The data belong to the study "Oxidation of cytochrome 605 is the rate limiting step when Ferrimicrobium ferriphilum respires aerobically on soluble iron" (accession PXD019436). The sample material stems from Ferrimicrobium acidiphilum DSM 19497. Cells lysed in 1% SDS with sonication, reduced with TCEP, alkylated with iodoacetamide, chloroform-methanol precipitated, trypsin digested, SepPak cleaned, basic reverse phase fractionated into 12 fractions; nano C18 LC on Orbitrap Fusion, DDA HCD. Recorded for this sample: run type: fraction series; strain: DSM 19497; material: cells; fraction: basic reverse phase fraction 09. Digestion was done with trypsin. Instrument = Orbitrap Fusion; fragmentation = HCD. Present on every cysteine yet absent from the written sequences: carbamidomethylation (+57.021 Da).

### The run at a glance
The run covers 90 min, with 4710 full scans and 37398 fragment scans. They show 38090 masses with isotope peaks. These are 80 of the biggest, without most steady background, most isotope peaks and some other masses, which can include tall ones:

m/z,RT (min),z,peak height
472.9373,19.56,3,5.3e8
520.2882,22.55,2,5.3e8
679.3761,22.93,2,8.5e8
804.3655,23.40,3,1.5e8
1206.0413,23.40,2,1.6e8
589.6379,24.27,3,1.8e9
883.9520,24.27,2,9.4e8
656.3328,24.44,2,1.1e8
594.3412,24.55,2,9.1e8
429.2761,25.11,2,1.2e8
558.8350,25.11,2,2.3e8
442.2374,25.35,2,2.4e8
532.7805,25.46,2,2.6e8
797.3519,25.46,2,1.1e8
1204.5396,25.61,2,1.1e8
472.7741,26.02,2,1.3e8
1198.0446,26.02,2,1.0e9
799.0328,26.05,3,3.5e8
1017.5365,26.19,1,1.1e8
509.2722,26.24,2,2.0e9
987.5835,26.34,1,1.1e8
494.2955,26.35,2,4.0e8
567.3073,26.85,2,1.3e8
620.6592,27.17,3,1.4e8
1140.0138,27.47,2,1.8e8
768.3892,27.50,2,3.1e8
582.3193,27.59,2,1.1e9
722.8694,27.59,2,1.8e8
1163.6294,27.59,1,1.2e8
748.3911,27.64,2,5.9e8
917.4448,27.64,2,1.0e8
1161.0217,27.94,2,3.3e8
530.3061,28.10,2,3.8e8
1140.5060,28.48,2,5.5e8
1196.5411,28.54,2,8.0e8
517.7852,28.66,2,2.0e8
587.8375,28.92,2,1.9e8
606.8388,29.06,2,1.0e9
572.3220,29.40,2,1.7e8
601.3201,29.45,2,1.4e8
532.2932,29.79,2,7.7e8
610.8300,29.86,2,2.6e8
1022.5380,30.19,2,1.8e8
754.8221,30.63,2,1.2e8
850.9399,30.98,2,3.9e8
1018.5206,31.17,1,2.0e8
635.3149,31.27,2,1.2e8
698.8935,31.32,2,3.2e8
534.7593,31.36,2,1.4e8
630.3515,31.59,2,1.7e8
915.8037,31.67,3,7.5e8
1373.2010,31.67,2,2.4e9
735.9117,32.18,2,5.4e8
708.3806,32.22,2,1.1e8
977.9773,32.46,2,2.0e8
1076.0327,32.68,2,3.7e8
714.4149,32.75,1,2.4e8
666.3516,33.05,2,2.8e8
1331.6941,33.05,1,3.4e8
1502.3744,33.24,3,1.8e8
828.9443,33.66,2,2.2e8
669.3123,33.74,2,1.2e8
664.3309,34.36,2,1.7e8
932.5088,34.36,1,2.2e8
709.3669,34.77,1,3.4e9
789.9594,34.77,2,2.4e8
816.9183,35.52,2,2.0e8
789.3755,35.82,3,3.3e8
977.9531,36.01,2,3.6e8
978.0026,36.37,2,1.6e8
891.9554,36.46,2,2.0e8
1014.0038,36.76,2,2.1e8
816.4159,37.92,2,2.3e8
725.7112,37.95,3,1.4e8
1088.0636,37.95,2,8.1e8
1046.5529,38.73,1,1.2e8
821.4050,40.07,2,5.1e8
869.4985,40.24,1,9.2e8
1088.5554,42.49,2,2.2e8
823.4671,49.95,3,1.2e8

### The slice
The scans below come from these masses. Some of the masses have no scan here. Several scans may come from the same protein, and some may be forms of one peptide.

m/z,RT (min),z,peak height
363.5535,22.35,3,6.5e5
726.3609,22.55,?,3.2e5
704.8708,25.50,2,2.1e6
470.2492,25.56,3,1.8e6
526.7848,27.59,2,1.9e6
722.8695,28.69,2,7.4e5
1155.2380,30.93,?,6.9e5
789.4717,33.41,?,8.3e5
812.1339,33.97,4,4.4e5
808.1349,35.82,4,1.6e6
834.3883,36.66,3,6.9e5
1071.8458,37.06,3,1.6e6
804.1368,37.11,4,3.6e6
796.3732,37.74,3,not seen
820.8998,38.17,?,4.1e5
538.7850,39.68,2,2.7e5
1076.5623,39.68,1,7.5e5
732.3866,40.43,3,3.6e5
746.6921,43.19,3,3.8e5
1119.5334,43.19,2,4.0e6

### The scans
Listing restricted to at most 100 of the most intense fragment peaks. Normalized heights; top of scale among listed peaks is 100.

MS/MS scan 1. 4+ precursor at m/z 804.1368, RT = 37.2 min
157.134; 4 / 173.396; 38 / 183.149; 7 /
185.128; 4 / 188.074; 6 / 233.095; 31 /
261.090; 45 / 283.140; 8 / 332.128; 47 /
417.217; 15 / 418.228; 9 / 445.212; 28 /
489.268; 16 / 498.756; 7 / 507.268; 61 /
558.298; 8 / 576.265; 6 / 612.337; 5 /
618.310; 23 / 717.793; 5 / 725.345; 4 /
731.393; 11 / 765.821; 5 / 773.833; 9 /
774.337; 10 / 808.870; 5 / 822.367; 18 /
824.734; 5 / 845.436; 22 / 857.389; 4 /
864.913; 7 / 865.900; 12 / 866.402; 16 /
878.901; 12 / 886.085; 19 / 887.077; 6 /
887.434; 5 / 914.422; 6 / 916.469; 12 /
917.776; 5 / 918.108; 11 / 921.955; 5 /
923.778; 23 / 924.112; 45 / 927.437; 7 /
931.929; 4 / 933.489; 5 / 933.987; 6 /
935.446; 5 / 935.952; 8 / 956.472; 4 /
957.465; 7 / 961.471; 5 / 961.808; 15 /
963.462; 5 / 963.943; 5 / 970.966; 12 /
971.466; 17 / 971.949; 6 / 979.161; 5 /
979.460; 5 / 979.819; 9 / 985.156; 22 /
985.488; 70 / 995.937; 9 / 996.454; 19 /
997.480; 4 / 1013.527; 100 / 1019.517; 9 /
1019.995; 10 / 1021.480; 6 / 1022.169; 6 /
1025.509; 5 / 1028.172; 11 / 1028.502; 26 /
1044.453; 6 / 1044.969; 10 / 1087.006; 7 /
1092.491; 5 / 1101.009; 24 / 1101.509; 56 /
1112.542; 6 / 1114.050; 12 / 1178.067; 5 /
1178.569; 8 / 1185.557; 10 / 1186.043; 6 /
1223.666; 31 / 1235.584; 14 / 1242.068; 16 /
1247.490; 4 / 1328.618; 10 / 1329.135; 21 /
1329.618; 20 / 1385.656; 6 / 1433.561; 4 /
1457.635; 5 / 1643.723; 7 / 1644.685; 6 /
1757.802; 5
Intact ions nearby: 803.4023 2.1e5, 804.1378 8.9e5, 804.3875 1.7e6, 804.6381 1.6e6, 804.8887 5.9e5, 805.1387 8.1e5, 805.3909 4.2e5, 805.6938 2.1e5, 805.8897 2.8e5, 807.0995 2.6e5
Best hit: MEAIIWDEGMGDKFHTEPIPANLEAAAEK
Match confidence: confident, 99%
Alternative assignments: -
Source protein: Elongation factor G (fusA2, A0A0D8FXL9)
Ion assignments: [(157.134, "internal AI-CO"), (185.128, "internal AI"), (233.095, "a2"), (261.090, "b2"), (283.140, "internal PAN"), (332.128, "b3"), (417.217, "a4"), (418.228, "y4"), (445.212, "b4"), (489.268, "y5"), (498.756, "y10-NH3 2+"), (507.268, "y10 2+"), (558.298, "b5"), (612.337, "y12 2+"), (618.310, "y6"), (731.393, "y7"), (845.436, "y8"), (886.085, "y24 3+"), (916.469, "y9"), (923.778, "y25 3+"), (924.112, "y25 3+ M+1"), (933.489, "y17 2+"), (933.987, "y17 2+ M+1"), (961.471, "y26 3+"), (961.808, "y26 3+ M+1"), (985.156, "y27 3+"), (985.488, "y27 3+ M+1"), (995.937, "b17 2+"), (1013.527, "y10"), (1019.517, "y19 2+"), (1028.172, "y28 3+"), (1028.502, "y28 3+ M+1"), (1044.453, "b18 2+"), (1092.491, "b19-NH3 2+"), (1101.009, "b19 2+"), (1101.509, "b19 2+ M+1"), (1178.067, "y22 2+"), (1178.569, "y22 2+ M+1"), (1223.666, "y12"), (1235.584, "y23 2+"), (1242.068, "b22 2+"), (1328.618, "y24 2+")]

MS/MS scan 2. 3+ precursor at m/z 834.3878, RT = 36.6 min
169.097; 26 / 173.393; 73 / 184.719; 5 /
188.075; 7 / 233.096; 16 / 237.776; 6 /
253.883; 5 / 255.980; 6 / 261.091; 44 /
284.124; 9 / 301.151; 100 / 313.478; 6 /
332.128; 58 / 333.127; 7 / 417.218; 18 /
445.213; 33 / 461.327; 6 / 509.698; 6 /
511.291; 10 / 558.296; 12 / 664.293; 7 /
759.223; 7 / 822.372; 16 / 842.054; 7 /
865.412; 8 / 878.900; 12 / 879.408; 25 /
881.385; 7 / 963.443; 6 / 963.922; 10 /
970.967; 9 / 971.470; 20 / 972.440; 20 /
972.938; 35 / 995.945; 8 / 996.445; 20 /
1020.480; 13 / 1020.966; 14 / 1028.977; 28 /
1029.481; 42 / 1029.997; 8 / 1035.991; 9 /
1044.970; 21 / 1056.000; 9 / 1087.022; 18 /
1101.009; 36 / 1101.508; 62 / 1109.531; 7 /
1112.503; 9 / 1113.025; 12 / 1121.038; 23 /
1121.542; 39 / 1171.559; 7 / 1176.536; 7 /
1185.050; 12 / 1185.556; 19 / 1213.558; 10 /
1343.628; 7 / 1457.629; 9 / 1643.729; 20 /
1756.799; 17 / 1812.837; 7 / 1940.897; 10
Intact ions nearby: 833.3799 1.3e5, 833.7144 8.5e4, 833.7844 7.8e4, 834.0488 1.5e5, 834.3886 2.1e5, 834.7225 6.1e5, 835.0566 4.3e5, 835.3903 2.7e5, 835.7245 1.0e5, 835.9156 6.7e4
Against scan 1, this peptide measures about 712.38 Da lighter. Shared peaks include that scan's b2, b3, b4, b5, b17 2+ and b19 2+. Shifted by that mass, divided by the ion's charge: that scan's y10 to 301.151 (y3 here), y12 to 511.291 (y5 here), y24 2+ to 972.440 (y17 2+ here).
Best hit: MEAIIWDEGMGDKFHTEPIPAN
Match confidence: probable, 90%
Alternative assignments: -
Source protein: Elongation factor G (fusA2, A0A0D8FXL9)
Ion assignments: [(169.097, "internal PA"), (233.096, "a2"), (261.091, "b2"), (284.124, "y3-NH3"), (301.151, "y3"), (332.128, "b3"), (417.218, "a4"), (445.213, "b4"), (511.291, "y5"), (558.296, "b5"), (963.443, "y17-H2O 2+"), (963.922, "y17-NH3 2+"), (972.440, "y17 2+"), (972.938, "y17 2+ M+1"), (995.945, "b17 2+"), (1028.977, "y18 2+"), (1029.481, "y18 2+ M+1"), (1101.009, "b19 2+"), (1101.508, "b19 2+ M+1"), (1121.038, "y20 2+"), (1121.542, "y20 2+ M+1"), (1176.536, "b21-NH3 2+"), (1185.050, "b21 2+"), (1185.556, "y21 2+")]

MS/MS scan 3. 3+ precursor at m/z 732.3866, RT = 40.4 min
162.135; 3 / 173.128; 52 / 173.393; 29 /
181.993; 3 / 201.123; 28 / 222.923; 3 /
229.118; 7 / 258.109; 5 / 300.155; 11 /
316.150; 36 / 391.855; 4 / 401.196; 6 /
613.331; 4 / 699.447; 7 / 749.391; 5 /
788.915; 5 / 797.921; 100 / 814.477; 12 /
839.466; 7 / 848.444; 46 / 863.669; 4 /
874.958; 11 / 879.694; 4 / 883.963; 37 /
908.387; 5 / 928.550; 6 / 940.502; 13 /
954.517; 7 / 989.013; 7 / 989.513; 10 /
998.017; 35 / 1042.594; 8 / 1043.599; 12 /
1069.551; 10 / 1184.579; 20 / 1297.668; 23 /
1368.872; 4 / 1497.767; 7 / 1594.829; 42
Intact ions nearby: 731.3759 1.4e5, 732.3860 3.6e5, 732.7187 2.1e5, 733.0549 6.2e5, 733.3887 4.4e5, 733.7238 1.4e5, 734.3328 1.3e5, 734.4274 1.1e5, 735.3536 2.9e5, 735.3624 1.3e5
Best hit: SIDIATPSILDDDLLEHSLK
Match confidence: confident, 99%
Alternative assignments: -
Source protein: Uncharacterized protein (FEAC_03270, A0A0D8FXL0)
Ion assignments: [(173.128, "a2"), (201.123, "b2"), (229.118, "internal ID"), (300.155, "internal DIA"), (316.150, "b3"), (613.331, "y5"), (749.391, "y13 2+"), (788.915, "y14-H2O 2+"), (797.921, "y14 2+"), (848.444, "y15 2+"), (874.958, "y16-H2O 2+"), (883.963, "y16 2+"), (940.502, "y17 2+"), (954.517, "y8"), (989.013, "y18-H2O 2+"), (989.513, "y18-NH3 2+"), (998.017, "y18 2+"), (1069.551, "y9"), (1184.579, "y10"), (1297.668, "y11"), (1497.767, "y13"), (1594.829, "y14")]
Probably mixed in: DAAYDIDGAIAVLR [z=2] - b3 258.109, y7 699.447, y8 814.477, y10 1042.594

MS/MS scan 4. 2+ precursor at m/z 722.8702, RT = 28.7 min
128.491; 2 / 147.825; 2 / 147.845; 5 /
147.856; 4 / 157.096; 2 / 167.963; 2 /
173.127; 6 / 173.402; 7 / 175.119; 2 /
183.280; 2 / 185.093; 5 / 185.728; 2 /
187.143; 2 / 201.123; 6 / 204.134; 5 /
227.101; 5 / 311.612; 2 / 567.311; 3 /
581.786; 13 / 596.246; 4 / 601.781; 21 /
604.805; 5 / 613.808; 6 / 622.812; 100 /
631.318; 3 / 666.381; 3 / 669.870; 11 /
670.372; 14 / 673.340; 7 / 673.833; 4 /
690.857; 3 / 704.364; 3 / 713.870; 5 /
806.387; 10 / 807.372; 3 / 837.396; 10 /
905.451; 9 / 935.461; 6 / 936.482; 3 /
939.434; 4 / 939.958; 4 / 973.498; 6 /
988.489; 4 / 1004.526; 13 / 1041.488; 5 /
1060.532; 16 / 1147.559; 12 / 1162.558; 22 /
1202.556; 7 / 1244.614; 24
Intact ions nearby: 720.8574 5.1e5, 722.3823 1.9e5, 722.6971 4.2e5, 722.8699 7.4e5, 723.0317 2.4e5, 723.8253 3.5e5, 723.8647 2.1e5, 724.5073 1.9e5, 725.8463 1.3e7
Best hit: VTPSSGSYVSYIGK
Match confidence: confident, 99%
Alternative assignments: -
Source protein: Putative amino acid permease YhdG (yhdG, A0A0D8FTK6)
Ion assignments: [(157.096, "internal PS-CO"), (173.127, "a2"), (185.093, "internal PS"), (201.123, "b2"), (204.134, "y2"), (567.311, "y5"), (613.808, "y12-H2O 2+"), (622.812, "y12 2+"), (666.381, "y6"), (673.340, "y13 2+"), (713.870, "parent-H2O 2+"), (973.498, "y9"), (1060.532, "y10"), (1147.559, "y11"), (1244.614, "y12")]

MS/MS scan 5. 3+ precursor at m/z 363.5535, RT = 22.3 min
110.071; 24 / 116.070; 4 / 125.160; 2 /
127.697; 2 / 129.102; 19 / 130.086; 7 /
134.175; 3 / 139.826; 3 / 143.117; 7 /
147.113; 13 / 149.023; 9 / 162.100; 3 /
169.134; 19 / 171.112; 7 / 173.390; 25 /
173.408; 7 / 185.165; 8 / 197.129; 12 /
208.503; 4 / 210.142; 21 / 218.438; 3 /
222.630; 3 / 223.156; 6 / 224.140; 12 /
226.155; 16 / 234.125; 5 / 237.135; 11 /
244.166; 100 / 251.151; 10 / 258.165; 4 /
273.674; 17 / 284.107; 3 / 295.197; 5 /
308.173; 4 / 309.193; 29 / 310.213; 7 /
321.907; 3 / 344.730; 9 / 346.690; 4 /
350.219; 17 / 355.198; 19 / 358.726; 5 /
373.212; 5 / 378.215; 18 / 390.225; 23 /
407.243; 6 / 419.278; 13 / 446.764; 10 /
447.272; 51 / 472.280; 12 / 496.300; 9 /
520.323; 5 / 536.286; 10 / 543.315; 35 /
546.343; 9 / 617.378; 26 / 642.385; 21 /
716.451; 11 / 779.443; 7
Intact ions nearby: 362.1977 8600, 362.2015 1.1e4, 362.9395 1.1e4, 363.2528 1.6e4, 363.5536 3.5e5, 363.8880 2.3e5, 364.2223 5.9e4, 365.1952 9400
Best hit: PVIHVAVEPK
Match confidence: confident, 99%
Alternative assignments: -
Source protein: Elongation factor G (fusA2, A0A0D8FXL9)
Ion assignments: [(110.071, "imm H"), (129.102, "y1-H2O"), (130.086, "y1-NH3"), (143.117, "internal VA-CO"), (147.113, "y1"), (169.134, "a2"), (171.112, "internal VA"), (197.129, "b2"), (223.156, "internal IH-CO"), (224.140, "b4 2+"), (226.155, "y2-H2O"), (237.135, "internal HV"), (244.166, "y2"), (251.151, "internal IH"), (273.674, "b5 2+"), (308.173, "internal HVA"), (309.193, "b6 2+"), (310.213, "b3"), (350.219, "internal VIH"), (355.198, "y3-H2O"), (358.726, "b7 2+"), (373.212, "y3"), (390.225, "y7 2+"), (407.243, "internal HVAV"), (419.278, "a4"), (446.764, "y8 2+"), (447.272, "b4"), (472.280, "y4"), (496.300, "y9 2+"), (543.315, "y5"), (546.343, "b5"), (617.378, "b6"), (642.385, "y6"), (716.451, "b7"), (779.443, "y7")]

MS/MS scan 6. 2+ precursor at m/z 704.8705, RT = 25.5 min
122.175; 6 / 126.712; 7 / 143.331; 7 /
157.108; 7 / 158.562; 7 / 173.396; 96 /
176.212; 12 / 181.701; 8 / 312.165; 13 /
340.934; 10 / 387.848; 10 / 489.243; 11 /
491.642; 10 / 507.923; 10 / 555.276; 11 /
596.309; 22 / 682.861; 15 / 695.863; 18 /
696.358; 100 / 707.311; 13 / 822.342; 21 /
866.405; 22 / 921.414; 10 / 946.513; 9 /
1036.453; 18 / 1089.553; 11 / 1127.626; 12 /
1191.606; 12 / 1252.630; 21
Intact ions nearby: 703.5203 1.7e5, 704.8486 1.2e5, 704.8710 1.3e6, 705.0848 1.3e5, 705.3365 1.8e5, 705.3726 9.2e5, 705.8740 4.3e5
Best hit: RYQFAAETIGPR
Match confidence: probable, 90%
Alternative assignments: -
Source protein: Bifunctional phosphoglucose/phosphomannose isomerase (FEAC_12120, A0A0D8FVD4)
Ion assignments: [(157.108, "y1-H2O"), (312.165, "y3-NH3"), (695.863, "parent-H2O 2+"), (696.358, "parent-NH3 2+"), (866.405, "b7"), (1089.553, "y10"), (1252.630, "y11")]

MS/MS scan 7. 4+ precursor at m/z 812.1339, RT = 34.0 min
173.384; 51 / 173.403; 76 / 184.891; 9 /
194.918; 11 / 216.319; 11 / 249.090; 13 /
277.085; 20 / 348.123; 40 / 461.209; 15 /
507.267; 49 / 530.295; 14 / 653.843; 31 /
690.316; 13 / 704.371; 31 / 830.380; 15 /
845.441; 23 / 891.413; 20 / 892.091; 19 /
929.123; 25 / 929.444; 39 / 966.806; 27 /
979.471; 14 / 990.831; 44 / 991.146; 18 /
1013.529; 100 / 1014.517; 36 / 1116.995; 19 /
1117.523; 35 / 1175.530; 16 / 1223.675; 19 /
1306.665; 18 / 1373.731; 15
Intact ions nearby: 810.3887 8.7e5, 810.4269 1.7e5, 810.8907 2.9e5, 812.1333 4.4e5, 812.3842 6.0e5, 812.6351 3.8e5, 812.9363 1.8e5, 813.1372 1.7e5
Compared with scan 1, the neutral mass is about 31.99 Da heavier. Shared peaks include scan 1's y8, y10, y10 2+ and y12. Shifted by that mass, divided by the ion's charge: scan 1's b19 2+ to 1116.995.
Best hit: M(+15.99)EAIIWDEGM(+15.99)GDKFHTEPIPANLEAAAEK
Match confidence: probable, 90%
Alternative assignments: -
Source protein: Elongation factor G (fusA2, A0A0D8FXL9)
Ion assignments: [(249.090, "a2"), (277.085, "b2"), (348.123, "b3"), (461.209, "b4"), (507.267, "y10 2+"), (845.441, "y8"), (891.413, "y24 3+"), (929.123, "y25 3+"), (966.806, "y26 3+"), (1013.529, "y10"), (1116.995, "b19 2+"), (1223.675, "y12")]

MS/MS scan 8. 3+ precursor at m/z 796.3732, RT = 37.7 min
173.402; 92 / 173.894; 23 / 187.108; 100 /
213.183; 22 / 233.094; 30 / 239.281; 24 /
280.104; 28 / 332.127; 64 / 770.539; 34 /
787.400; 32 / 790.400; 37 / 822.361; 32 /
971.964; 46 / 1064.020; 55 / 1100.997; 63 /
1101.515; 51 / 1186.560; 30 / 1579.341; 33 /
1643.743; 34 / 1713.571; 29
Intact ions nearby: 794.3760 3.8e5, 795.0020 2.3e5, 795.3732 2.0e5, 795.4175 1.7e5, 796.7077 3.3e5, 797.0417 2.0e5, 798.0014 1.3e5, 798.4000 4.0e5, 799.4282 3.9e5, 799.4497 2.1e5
Compared with scan 2, this peptide measures about 114.04 Da lighter. Recurring here: scan 2's b3 and b19 2+. Shifted by that mass, divided by the ion's charge: that scan's y3 to 187.108 (y2 here), y18 2+ to 971.964 (y17 2+ here), y20 2+ to 1064.020 (y19 2+ here).
Best hit: MEAIIWDEGMGDKFHTEPIPA
Match confidence: probable, 90%
Alternative assignments: -
Source protein: Elongation factor G (fusA2, A0A0D8FXL9)
Ion assignments: [(187.108, "y2"), (233.094, "a2"), (332.127, "b3"), (822.361, "y15 2+"), (971.964, "y17 2+"), (1064.020, "y19 2+"), (1100.997, "b19 2+"), (1643.743, "y15")]

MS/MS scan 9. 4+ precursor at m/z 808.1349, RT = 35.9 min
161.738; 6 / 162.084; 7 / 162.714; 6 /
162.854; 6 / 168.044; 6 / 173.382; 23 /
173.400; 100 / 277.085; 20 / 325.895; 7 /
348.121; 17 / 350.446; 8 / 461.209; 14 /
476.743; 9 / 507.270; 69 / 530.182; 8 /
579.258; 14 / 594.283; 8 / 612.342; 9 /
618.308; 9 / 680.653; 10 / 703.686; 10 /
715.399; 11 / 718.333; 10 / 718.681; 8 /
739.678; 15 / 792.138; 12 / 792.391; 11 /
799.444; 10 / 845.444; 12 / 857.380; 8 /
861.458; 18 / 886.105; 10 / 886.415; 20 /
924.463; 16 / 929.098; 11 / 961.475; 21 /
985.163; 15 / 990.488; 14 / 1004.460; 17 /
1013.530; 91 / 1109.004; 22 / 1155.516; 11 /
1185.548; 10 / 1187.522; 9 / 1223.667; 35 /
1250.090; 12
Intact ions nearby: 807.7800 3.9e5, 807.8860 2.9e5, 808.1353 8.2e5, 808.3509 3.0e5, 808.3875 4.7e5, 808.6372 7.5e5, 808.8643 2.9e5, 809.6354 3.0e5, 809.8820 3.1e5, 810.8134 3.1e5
Relative to scan 7, this peptide measures about 16.00 Da lighter. Shared peaks include that scan's b2, b3, b4, y8, y10, y10 2+ and y12. Shifted by that mass, divided by the ion's charge: that scan's b19 2+ to 1109.004, y26 3+ to 961.475.
Best hit: M(+15.99)EAIIWDEGMGDKFHTEPIPANLEAAAEK
Match confidence: probable, 90%
Alternative assignments: -
Source protein: Elongation factor G (fusA2, A0A0D8FXL9)
Ion assignments: [(277.085, "b2"), (348.121, "b3"), (461.209, "b4"), (507.270, "y10 2+"), (612.342, "y12 2+"), (618.308, "y6"), (739.678, "b19 3+"), (792.138, "parent-CH4SO 4+"), (792.391, "parent-CH4SO 4+ M+1"), (845.444, "y8"), (857.380, "b7-H2O"), (961.475, "y26 3+"), (985.163, "y27 3+"), (1013.530, "y10"), (1109.004, "b19 2+"), (1223.667, "y12"), (1250.090, "b22 2+")]

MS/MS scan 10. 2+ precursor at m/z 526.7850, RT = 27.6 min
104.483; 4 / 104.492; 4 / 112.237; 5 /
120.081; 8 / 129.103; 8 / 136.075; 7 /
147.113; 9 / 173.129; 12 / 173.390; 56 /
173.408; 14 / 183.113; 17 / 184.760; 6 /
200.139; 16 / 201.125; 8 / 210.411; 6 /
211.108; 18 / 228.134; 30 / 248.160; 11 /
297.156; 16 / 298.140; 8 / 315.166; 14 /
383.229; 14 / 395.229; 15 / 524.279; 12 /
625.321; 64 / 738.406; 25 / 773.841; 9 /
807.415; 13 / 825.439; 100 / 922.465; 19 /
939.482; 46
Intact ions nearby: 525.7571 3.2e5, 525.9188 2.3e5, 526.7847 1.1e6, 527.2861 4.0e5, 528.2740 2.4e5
Best hit: LNSLTEFTK
Match confidence: confident, 99%
Alternative assignments: -
Source protein: Putative amino acid permease YhdG (yhdG, A0A0D8FTK6)
Ion assignments: [(120.081, "imm F"), (129.103, "y1-H2O"), (147.113, "y1"), (173.129, "internal SL-CO"), (183.113, "internal SL-H2O"), (200.139, "a2"), (201.125, "internal SL"), (211.108, "b2-NH3"), (228.134, "b2"), (248.160, "y2"), (297.156, "b3-H2O"), (298.140, "b3-NH3"), (315.166, "b3"), (395.229, "y3"), (524.279, "y4"), (625.321, "y5"), (738.406, "y6"), (807.415, "y7-H2O"), (825.439, "y7"), (922.465, "y8-NH3"), (939.482, "y8")]

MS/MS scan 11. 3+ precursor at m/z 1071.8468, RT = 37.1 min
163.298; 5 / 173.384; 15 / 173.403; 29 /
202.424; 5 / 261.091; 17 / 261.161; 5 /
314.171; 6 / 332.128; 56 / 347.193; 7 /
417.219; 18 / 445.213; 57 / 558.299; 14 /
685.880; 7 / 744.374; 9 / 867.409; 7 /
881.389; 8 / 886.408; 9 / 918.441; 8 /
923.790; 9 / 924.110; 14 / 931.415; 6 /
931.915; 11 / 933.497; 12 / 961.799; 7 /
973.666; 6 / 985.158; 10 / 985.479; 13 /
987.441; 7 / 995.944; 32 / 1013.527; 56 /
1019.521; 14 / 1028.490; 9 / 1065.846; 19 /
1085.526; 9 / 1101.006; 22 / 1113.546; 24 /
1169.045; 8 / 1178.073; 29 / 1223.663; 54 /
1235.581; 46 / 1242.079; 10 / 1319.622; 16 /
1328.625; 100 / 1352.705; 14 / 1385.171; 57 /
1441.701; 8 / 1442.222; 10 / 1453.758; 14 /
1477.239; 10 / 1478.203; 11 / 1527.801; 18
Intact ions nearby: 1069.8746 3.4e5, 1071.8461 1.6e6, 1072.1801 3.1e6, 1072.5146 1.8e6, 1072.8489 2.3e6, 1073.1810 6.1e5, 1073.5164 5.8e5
The same neutral mass as scan 1, in a different charge state and at about the same time. Recurring here: that scan's y10, y12, y17 2+, y19 2+, y22 2+, y23 2+, y24 2+ and y27 3+.
Best hit: MEAIIWDEGMGDKFHTEPIPANLEAAAEK
Match confidence: confident, 99%
Alternative assignments: -
Source protein: Elongation factor G (fusA2, A0A0D8FXL9)
Ion assignments: [(261.091, "b2"), (314.171, "internal EAI"), (332.128, "b3"), (347.193, "y3"), (417.219, "a4"), (445.213, "b4"), (558.299, "b5"), (744.374, "b6"), (931.415, "b16 2+"), (931.915, "b16 2+ M+1"), (933.497, "y17 2+"), (985.158, "y27 3+"), (987.441, "b17-NH3 2+"), (995.944, "b17 2+"), (1013.527, "y10"), (1019.521, "y19 2+"), (1065.846, "parent-H2O 3+"), (1101.006, "b19 2+"), (1113.546, "y21 2+"), (1178.073, "y22 2+"), (1223.663, "y12"), (1235.581, "y23 2+"), (1242.079, "b22 2+"), (1319.622, "y24-H2O 2+"), (1328.625, "y24 2+"), (1352.705, "y13"), (1385.171, "y25 2+"), (1441.701, "y26 2+"), (1453.758, "y14"), (1477.239, "y27 2+")]

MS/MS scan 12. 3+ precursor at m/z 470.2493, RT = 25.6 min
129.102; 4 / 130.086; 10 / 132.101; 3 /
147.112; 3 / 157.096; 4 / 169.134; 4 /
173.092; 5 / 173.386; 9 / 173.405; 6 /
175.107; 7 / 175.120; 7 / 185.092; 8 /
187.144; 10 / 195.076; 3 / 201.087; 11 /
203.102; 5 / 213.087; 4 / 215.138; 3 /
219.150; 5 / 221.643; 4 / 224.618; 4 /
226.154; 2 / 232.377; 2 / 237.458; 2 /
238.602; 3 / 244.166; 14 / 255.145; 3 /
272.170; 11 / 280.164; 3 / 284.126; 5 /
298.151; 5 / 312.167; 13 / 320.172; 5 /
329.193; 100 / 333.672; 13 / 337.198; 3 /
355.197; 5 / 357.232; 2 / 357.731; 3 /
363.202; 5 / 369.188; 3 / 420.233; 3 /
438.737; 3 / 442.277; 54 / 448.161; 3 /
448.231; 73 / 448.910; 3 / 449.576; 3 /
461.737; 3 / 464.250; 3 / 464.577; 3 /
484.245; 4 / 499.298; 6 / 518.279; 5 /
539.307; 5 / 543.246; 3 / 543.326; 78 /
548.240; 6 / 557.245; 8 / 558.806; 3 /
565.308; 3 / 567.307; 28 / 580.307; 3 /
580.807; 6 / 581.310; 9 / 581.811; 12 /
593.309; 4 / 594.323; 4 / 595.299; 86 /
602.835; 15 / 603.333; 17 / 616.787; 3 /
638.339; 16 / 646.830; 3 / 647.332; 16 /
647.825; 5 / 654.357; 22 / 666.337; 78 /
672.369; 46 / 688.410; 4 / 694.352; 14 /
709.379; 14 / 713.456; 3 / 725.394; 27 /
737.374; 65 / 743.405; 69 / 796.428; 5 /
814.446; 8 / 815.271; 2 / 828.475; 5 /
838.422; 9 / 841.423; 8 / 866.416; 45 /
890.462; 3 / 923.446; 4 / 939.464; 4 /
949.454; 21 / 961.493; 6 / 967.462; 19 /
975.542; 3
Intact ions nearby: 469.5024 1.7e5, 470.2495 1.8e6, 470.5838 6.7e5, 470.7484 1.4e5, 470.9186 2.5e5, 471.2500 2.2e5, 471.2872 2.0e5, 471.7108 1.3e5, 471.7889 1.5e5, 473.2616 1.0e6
Best hit: RYQFAAETIGPR
Match confidence: confident, 99%
Alternative assignments: -
Source protein: Bifunctional phosphoglucose/phosphomannose isomerase (FEAC_12120, A0A0D8FVD4)
Ion assignments: [(173.092, "internal AE-CO"), (175.120, "y1"), (187.144, "internal TI-CO"), (201.087, "internal AE"), (215.138, "internal TI"), (221.643, "y4 2+"), (224.618, "b3 2+"), (255.145, "y2-NH3"), (272.170, "y2"), (298.151, "b4 2+"), (312.167, "y3-NH3"), (320.172, "b2"), (329.193, "y3"), (333.672, "b5 2+"), (363.202, "y7-H2O 2+"), (369.188, "b6 2+"), (420.233, "a3"), (442.277, "y4"), (448.231, "b3"), (464.250, "parent-H2O 3+"), (464.577, "parent-NH3 3+"), (543.326, "y5"), (567.307, "a4"), (595.299, "b4"), (638.339, "a5"), (654.357, "y6-H2O"), (666.337, "b5"), (672.369, "y6"), (709.379, "a6"), (725.394, "y7-H2O"), (737.374, "b6"), (743.405, "y7"), (796.428, "y8-H2O"), (814.446, "y8"), (838.422, "a7"), (866.416, "b7"), (939.464, "a8"), (949.454, "b8-H2O"), (967.462, "b8")]

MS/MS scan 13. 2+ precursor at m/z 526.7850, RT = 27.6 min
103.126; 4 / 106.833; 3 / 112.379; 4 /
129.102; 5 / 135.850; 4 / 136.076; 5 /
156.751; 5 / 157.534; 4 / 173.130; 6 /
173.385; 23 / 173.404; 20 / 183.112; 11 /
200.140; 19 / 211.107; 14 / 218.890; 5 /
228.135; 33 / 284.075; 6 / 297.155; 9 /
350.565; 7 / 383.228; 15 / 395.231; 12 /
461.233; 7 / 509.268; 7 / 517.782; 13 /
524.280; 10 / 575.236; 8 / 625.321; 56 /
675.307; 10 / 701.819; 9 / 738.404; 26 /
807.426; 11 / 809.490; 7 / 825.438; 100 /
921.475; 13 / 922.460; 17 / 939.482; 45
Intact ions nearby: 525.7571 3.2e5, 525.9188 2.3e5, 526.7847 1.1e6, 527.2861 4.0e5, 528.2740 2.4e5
The same precursor as scan 10 and at about the same time. Shared peaks include scan 10's b2, y3, y5, y6, y7 and y8.
Best hit: LNSLTEFTK
Match confidence: confident, 99%
Alternative assignments: -
Source protein: Putative amino acid permease YhdG (yhdG, A0A0D8FTK6)
Ion assignments: [(129.102, "y1-H2O"), (200.140, "a2"), (211.107, "b2-NH3"), (228.135, "b2"), (297.155, "b3-H2O"), (395.231, "y3"), (517.782, "parent-H2O 2+"), (625.321, "y5"), (738.404, "y6"), (807.426, "y7-H2O"), (825.438, "y7"), (921.475, "y8-H2O"), (922.460, "y8-NH3"), (939.482, "y8")]

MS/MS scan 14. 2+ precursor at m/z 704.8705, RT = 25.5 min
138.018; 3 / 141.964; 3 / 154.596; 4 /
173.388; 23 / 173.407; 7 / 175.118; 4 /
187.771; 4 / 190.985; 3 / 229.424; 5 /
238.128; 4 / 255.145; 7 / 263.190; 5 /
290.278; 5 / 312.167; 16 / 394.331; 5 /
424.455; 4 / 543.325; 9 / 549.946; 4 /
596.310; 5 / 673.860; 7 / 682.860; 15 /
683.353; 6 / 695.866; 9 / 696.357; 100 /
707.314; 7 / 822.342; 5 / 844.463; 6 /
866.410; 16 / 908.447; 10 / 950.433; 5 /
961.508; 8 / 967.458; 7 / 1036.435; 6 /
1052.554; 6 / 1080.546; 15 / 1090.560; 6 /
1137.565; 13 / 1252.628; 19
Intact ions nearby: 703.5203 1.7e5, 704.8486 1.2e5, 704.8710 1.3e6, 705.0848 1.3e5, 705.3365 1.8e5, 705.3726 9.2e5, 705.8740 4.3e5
Same neutral mass as scan 12, in a different charge state and at about the same time. The peaks in common include scan 12's b7, b8, y1 and y5.
Best hit: RYQFAAETIGPR
Match confidence: confident, 99%
Alternative assignments: -
Source protein: Bifunctional phosphoglucose/phosphomannose isomerase (FEAC_12120, A0A0D8FVD4)
Ion assignments: [(175.118, "y1"), (255.145, "y2-NH3"), (312.167, "y3-NH3"), (543.325, "y5"), (695.866, "parent-H2O 2+"), (696.357, "parent-NH3 2+"), (866.410, "b7"), (950.433, "b8-NH3"), (961.508, "y9"), (967.458, "b8"), (1052.554, "a9"), (1080.546, "b9"), (1137.565, "b10"), (1252.628, "y11")]

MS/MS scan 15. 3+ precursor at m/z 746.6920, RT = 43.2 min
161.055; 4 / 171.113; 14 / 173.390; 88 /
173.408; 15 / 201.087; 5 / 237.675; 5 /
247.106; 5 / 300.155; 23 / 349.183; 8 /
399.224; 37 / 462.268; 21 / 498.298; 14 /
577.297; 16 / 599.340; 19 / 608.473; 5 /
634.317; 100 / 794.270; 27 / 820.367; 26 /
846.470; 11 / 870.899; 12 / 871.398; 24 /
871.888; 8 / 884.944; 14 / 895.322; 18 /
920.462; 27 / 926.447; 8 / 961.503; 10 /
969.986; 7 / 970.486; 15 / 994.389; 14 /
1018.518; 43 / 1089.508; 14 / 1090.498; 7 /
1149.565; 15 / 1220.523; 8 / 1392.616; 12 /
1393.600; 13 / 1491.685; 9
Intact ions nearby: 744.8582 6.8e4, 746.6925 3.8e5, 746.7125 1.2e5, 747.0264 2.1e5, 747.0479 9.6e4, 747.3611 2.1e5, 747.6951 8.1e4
Best hit: AVEVVTPDDYMGDVIGDLSSR
Match confidence: confident, 99%
Alternative assignments: -
Source protein: Elongation factor G (fusA2, A0A0D8FXL9)
Ion assignments: [(171.113, "b2"), (300.155, "b3"), (349.183, "y3"), (399.224, "b4"), (462.268, "y4"), (498.298, "b5"), (577.297, "y5"), (599.340, "b6"), (634.317, "y6"), (820.367, "y15 2+"), (846.470, "y8"), (870.899, "y16 2+"), (871.398, "y16 2+ M+1"), (926.447, "b9"), (961.503, "y9"), (1018.518, "y10"), (1089.508, "b10"), (1149.565, "y11"), (1392.616, "b13"), (1491.685, "b14")]

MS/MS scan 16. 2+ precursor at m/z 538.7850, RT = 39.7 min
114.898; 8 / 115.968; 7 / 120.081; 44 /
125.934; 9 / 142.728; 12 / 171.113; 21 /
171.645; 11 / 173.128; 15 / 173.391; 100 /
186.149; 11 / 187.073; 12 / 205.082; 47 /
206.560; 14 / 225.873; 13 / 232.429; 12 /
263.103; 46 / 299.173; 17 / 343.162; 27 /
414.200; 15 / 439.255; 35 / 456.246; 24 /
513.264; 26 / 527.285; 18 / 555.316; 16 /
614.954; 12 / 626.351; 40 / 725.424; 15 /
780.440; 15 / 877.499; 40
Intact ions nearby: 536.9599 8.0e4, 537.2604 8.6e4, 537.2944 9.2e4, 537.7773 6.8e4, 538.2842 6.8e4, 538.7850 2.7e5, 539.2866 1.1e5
Best hit: VLDGAVAVFDA
Match confidence: confident, 99%
Alternative assignments: -
Source protein: Elongation factor G (fusA2, A0A0D8FXL9)
Ion assignments: [(120.081, "imm F"), (187.073, "y2-H2O"), (205.082, "y2"), (299.173, "internal GAVA"), (343.162, "internal DGAV"), (456.246, "b5"), (555.316, "b6"), (626.351, "b7"), (725.424, "b8")]

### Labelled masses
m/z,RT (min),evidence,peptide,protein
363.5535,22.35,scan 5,PVIHVAVEPK,fusA2
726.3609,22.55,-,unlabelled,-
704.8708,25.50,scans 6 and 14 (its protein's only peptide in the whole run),RYQFAAETIGPR,Bifunctional phosphoglucose/phosphomannose isomerase (A0A0D8FVD4) (rests on one peptide)
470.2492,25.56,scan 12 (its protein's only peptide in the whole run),RYQFAAETIGPR,Bifunctional phosphoglucose/phosphomannose isomerase (A0A0D8FVD4) (rests on one peptide)
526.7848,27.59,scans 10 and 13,LNSLTEFTK,yhdG
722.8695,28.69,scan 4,VTPSSGSYVSYIGK,yhdG
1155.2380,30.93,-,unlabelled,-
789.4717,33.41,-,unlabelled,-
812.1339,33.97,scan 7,M(+15.99)EAIIWDEGM(+15.99)GDKFHTEPIPANLEAAAEK,fusA2
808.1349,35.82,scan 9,M(+15.99)EAIIWDEGMGDKFHTEPIPANLEAAAEK,fusA2
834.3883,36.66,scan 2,MEAIIWDEGMGDKFHTEPIPAN,fusA2
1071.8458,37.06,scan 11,MEAIIWDEGMGDKFHTEPIPANLEAAAEK,fusA2
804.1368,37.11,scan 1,MEAIIWDEGMGDKFHTEPIPANLEAAAEK,fusA2
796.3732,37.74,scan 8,MEAIIWDEGMGDKFHTEPIPA,fusA2
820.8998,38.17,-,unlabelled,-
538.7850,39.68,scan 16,VLDGAVAVFDA,fusA2
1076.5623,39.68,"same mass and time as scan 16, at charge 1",VLDGAVAVFDA,fusA2
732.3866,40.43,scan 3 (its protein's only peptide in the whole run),SIDIATPSILDDDLLEHSLK,Uncharacterized protein (A0A0D8FXL0) (rests on one peptide)
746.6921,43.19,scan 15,AVEVVTPDDYMGDVIGDLSSR,fusA2
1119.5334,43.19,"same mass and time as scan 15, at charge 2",AVEVVTPDDYMGDVIGDLSSR,fusA2

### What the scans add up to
- Scans 1, 2, 5, 7, 8, 9, 11, 15 and 16: 6 peptides of Elongation factor G (fusA2, A0A0D8FXL9). These scans cover residues 100-110, 183-211, 407-416 and 608-628 of its 695 residues.
- Scans 4, 10 and 13: 2 peptides of Putative amino acid permease YhdG (yhdG, A0A0D8FTK6). These scans cover residues 68-90 of its 473 residues.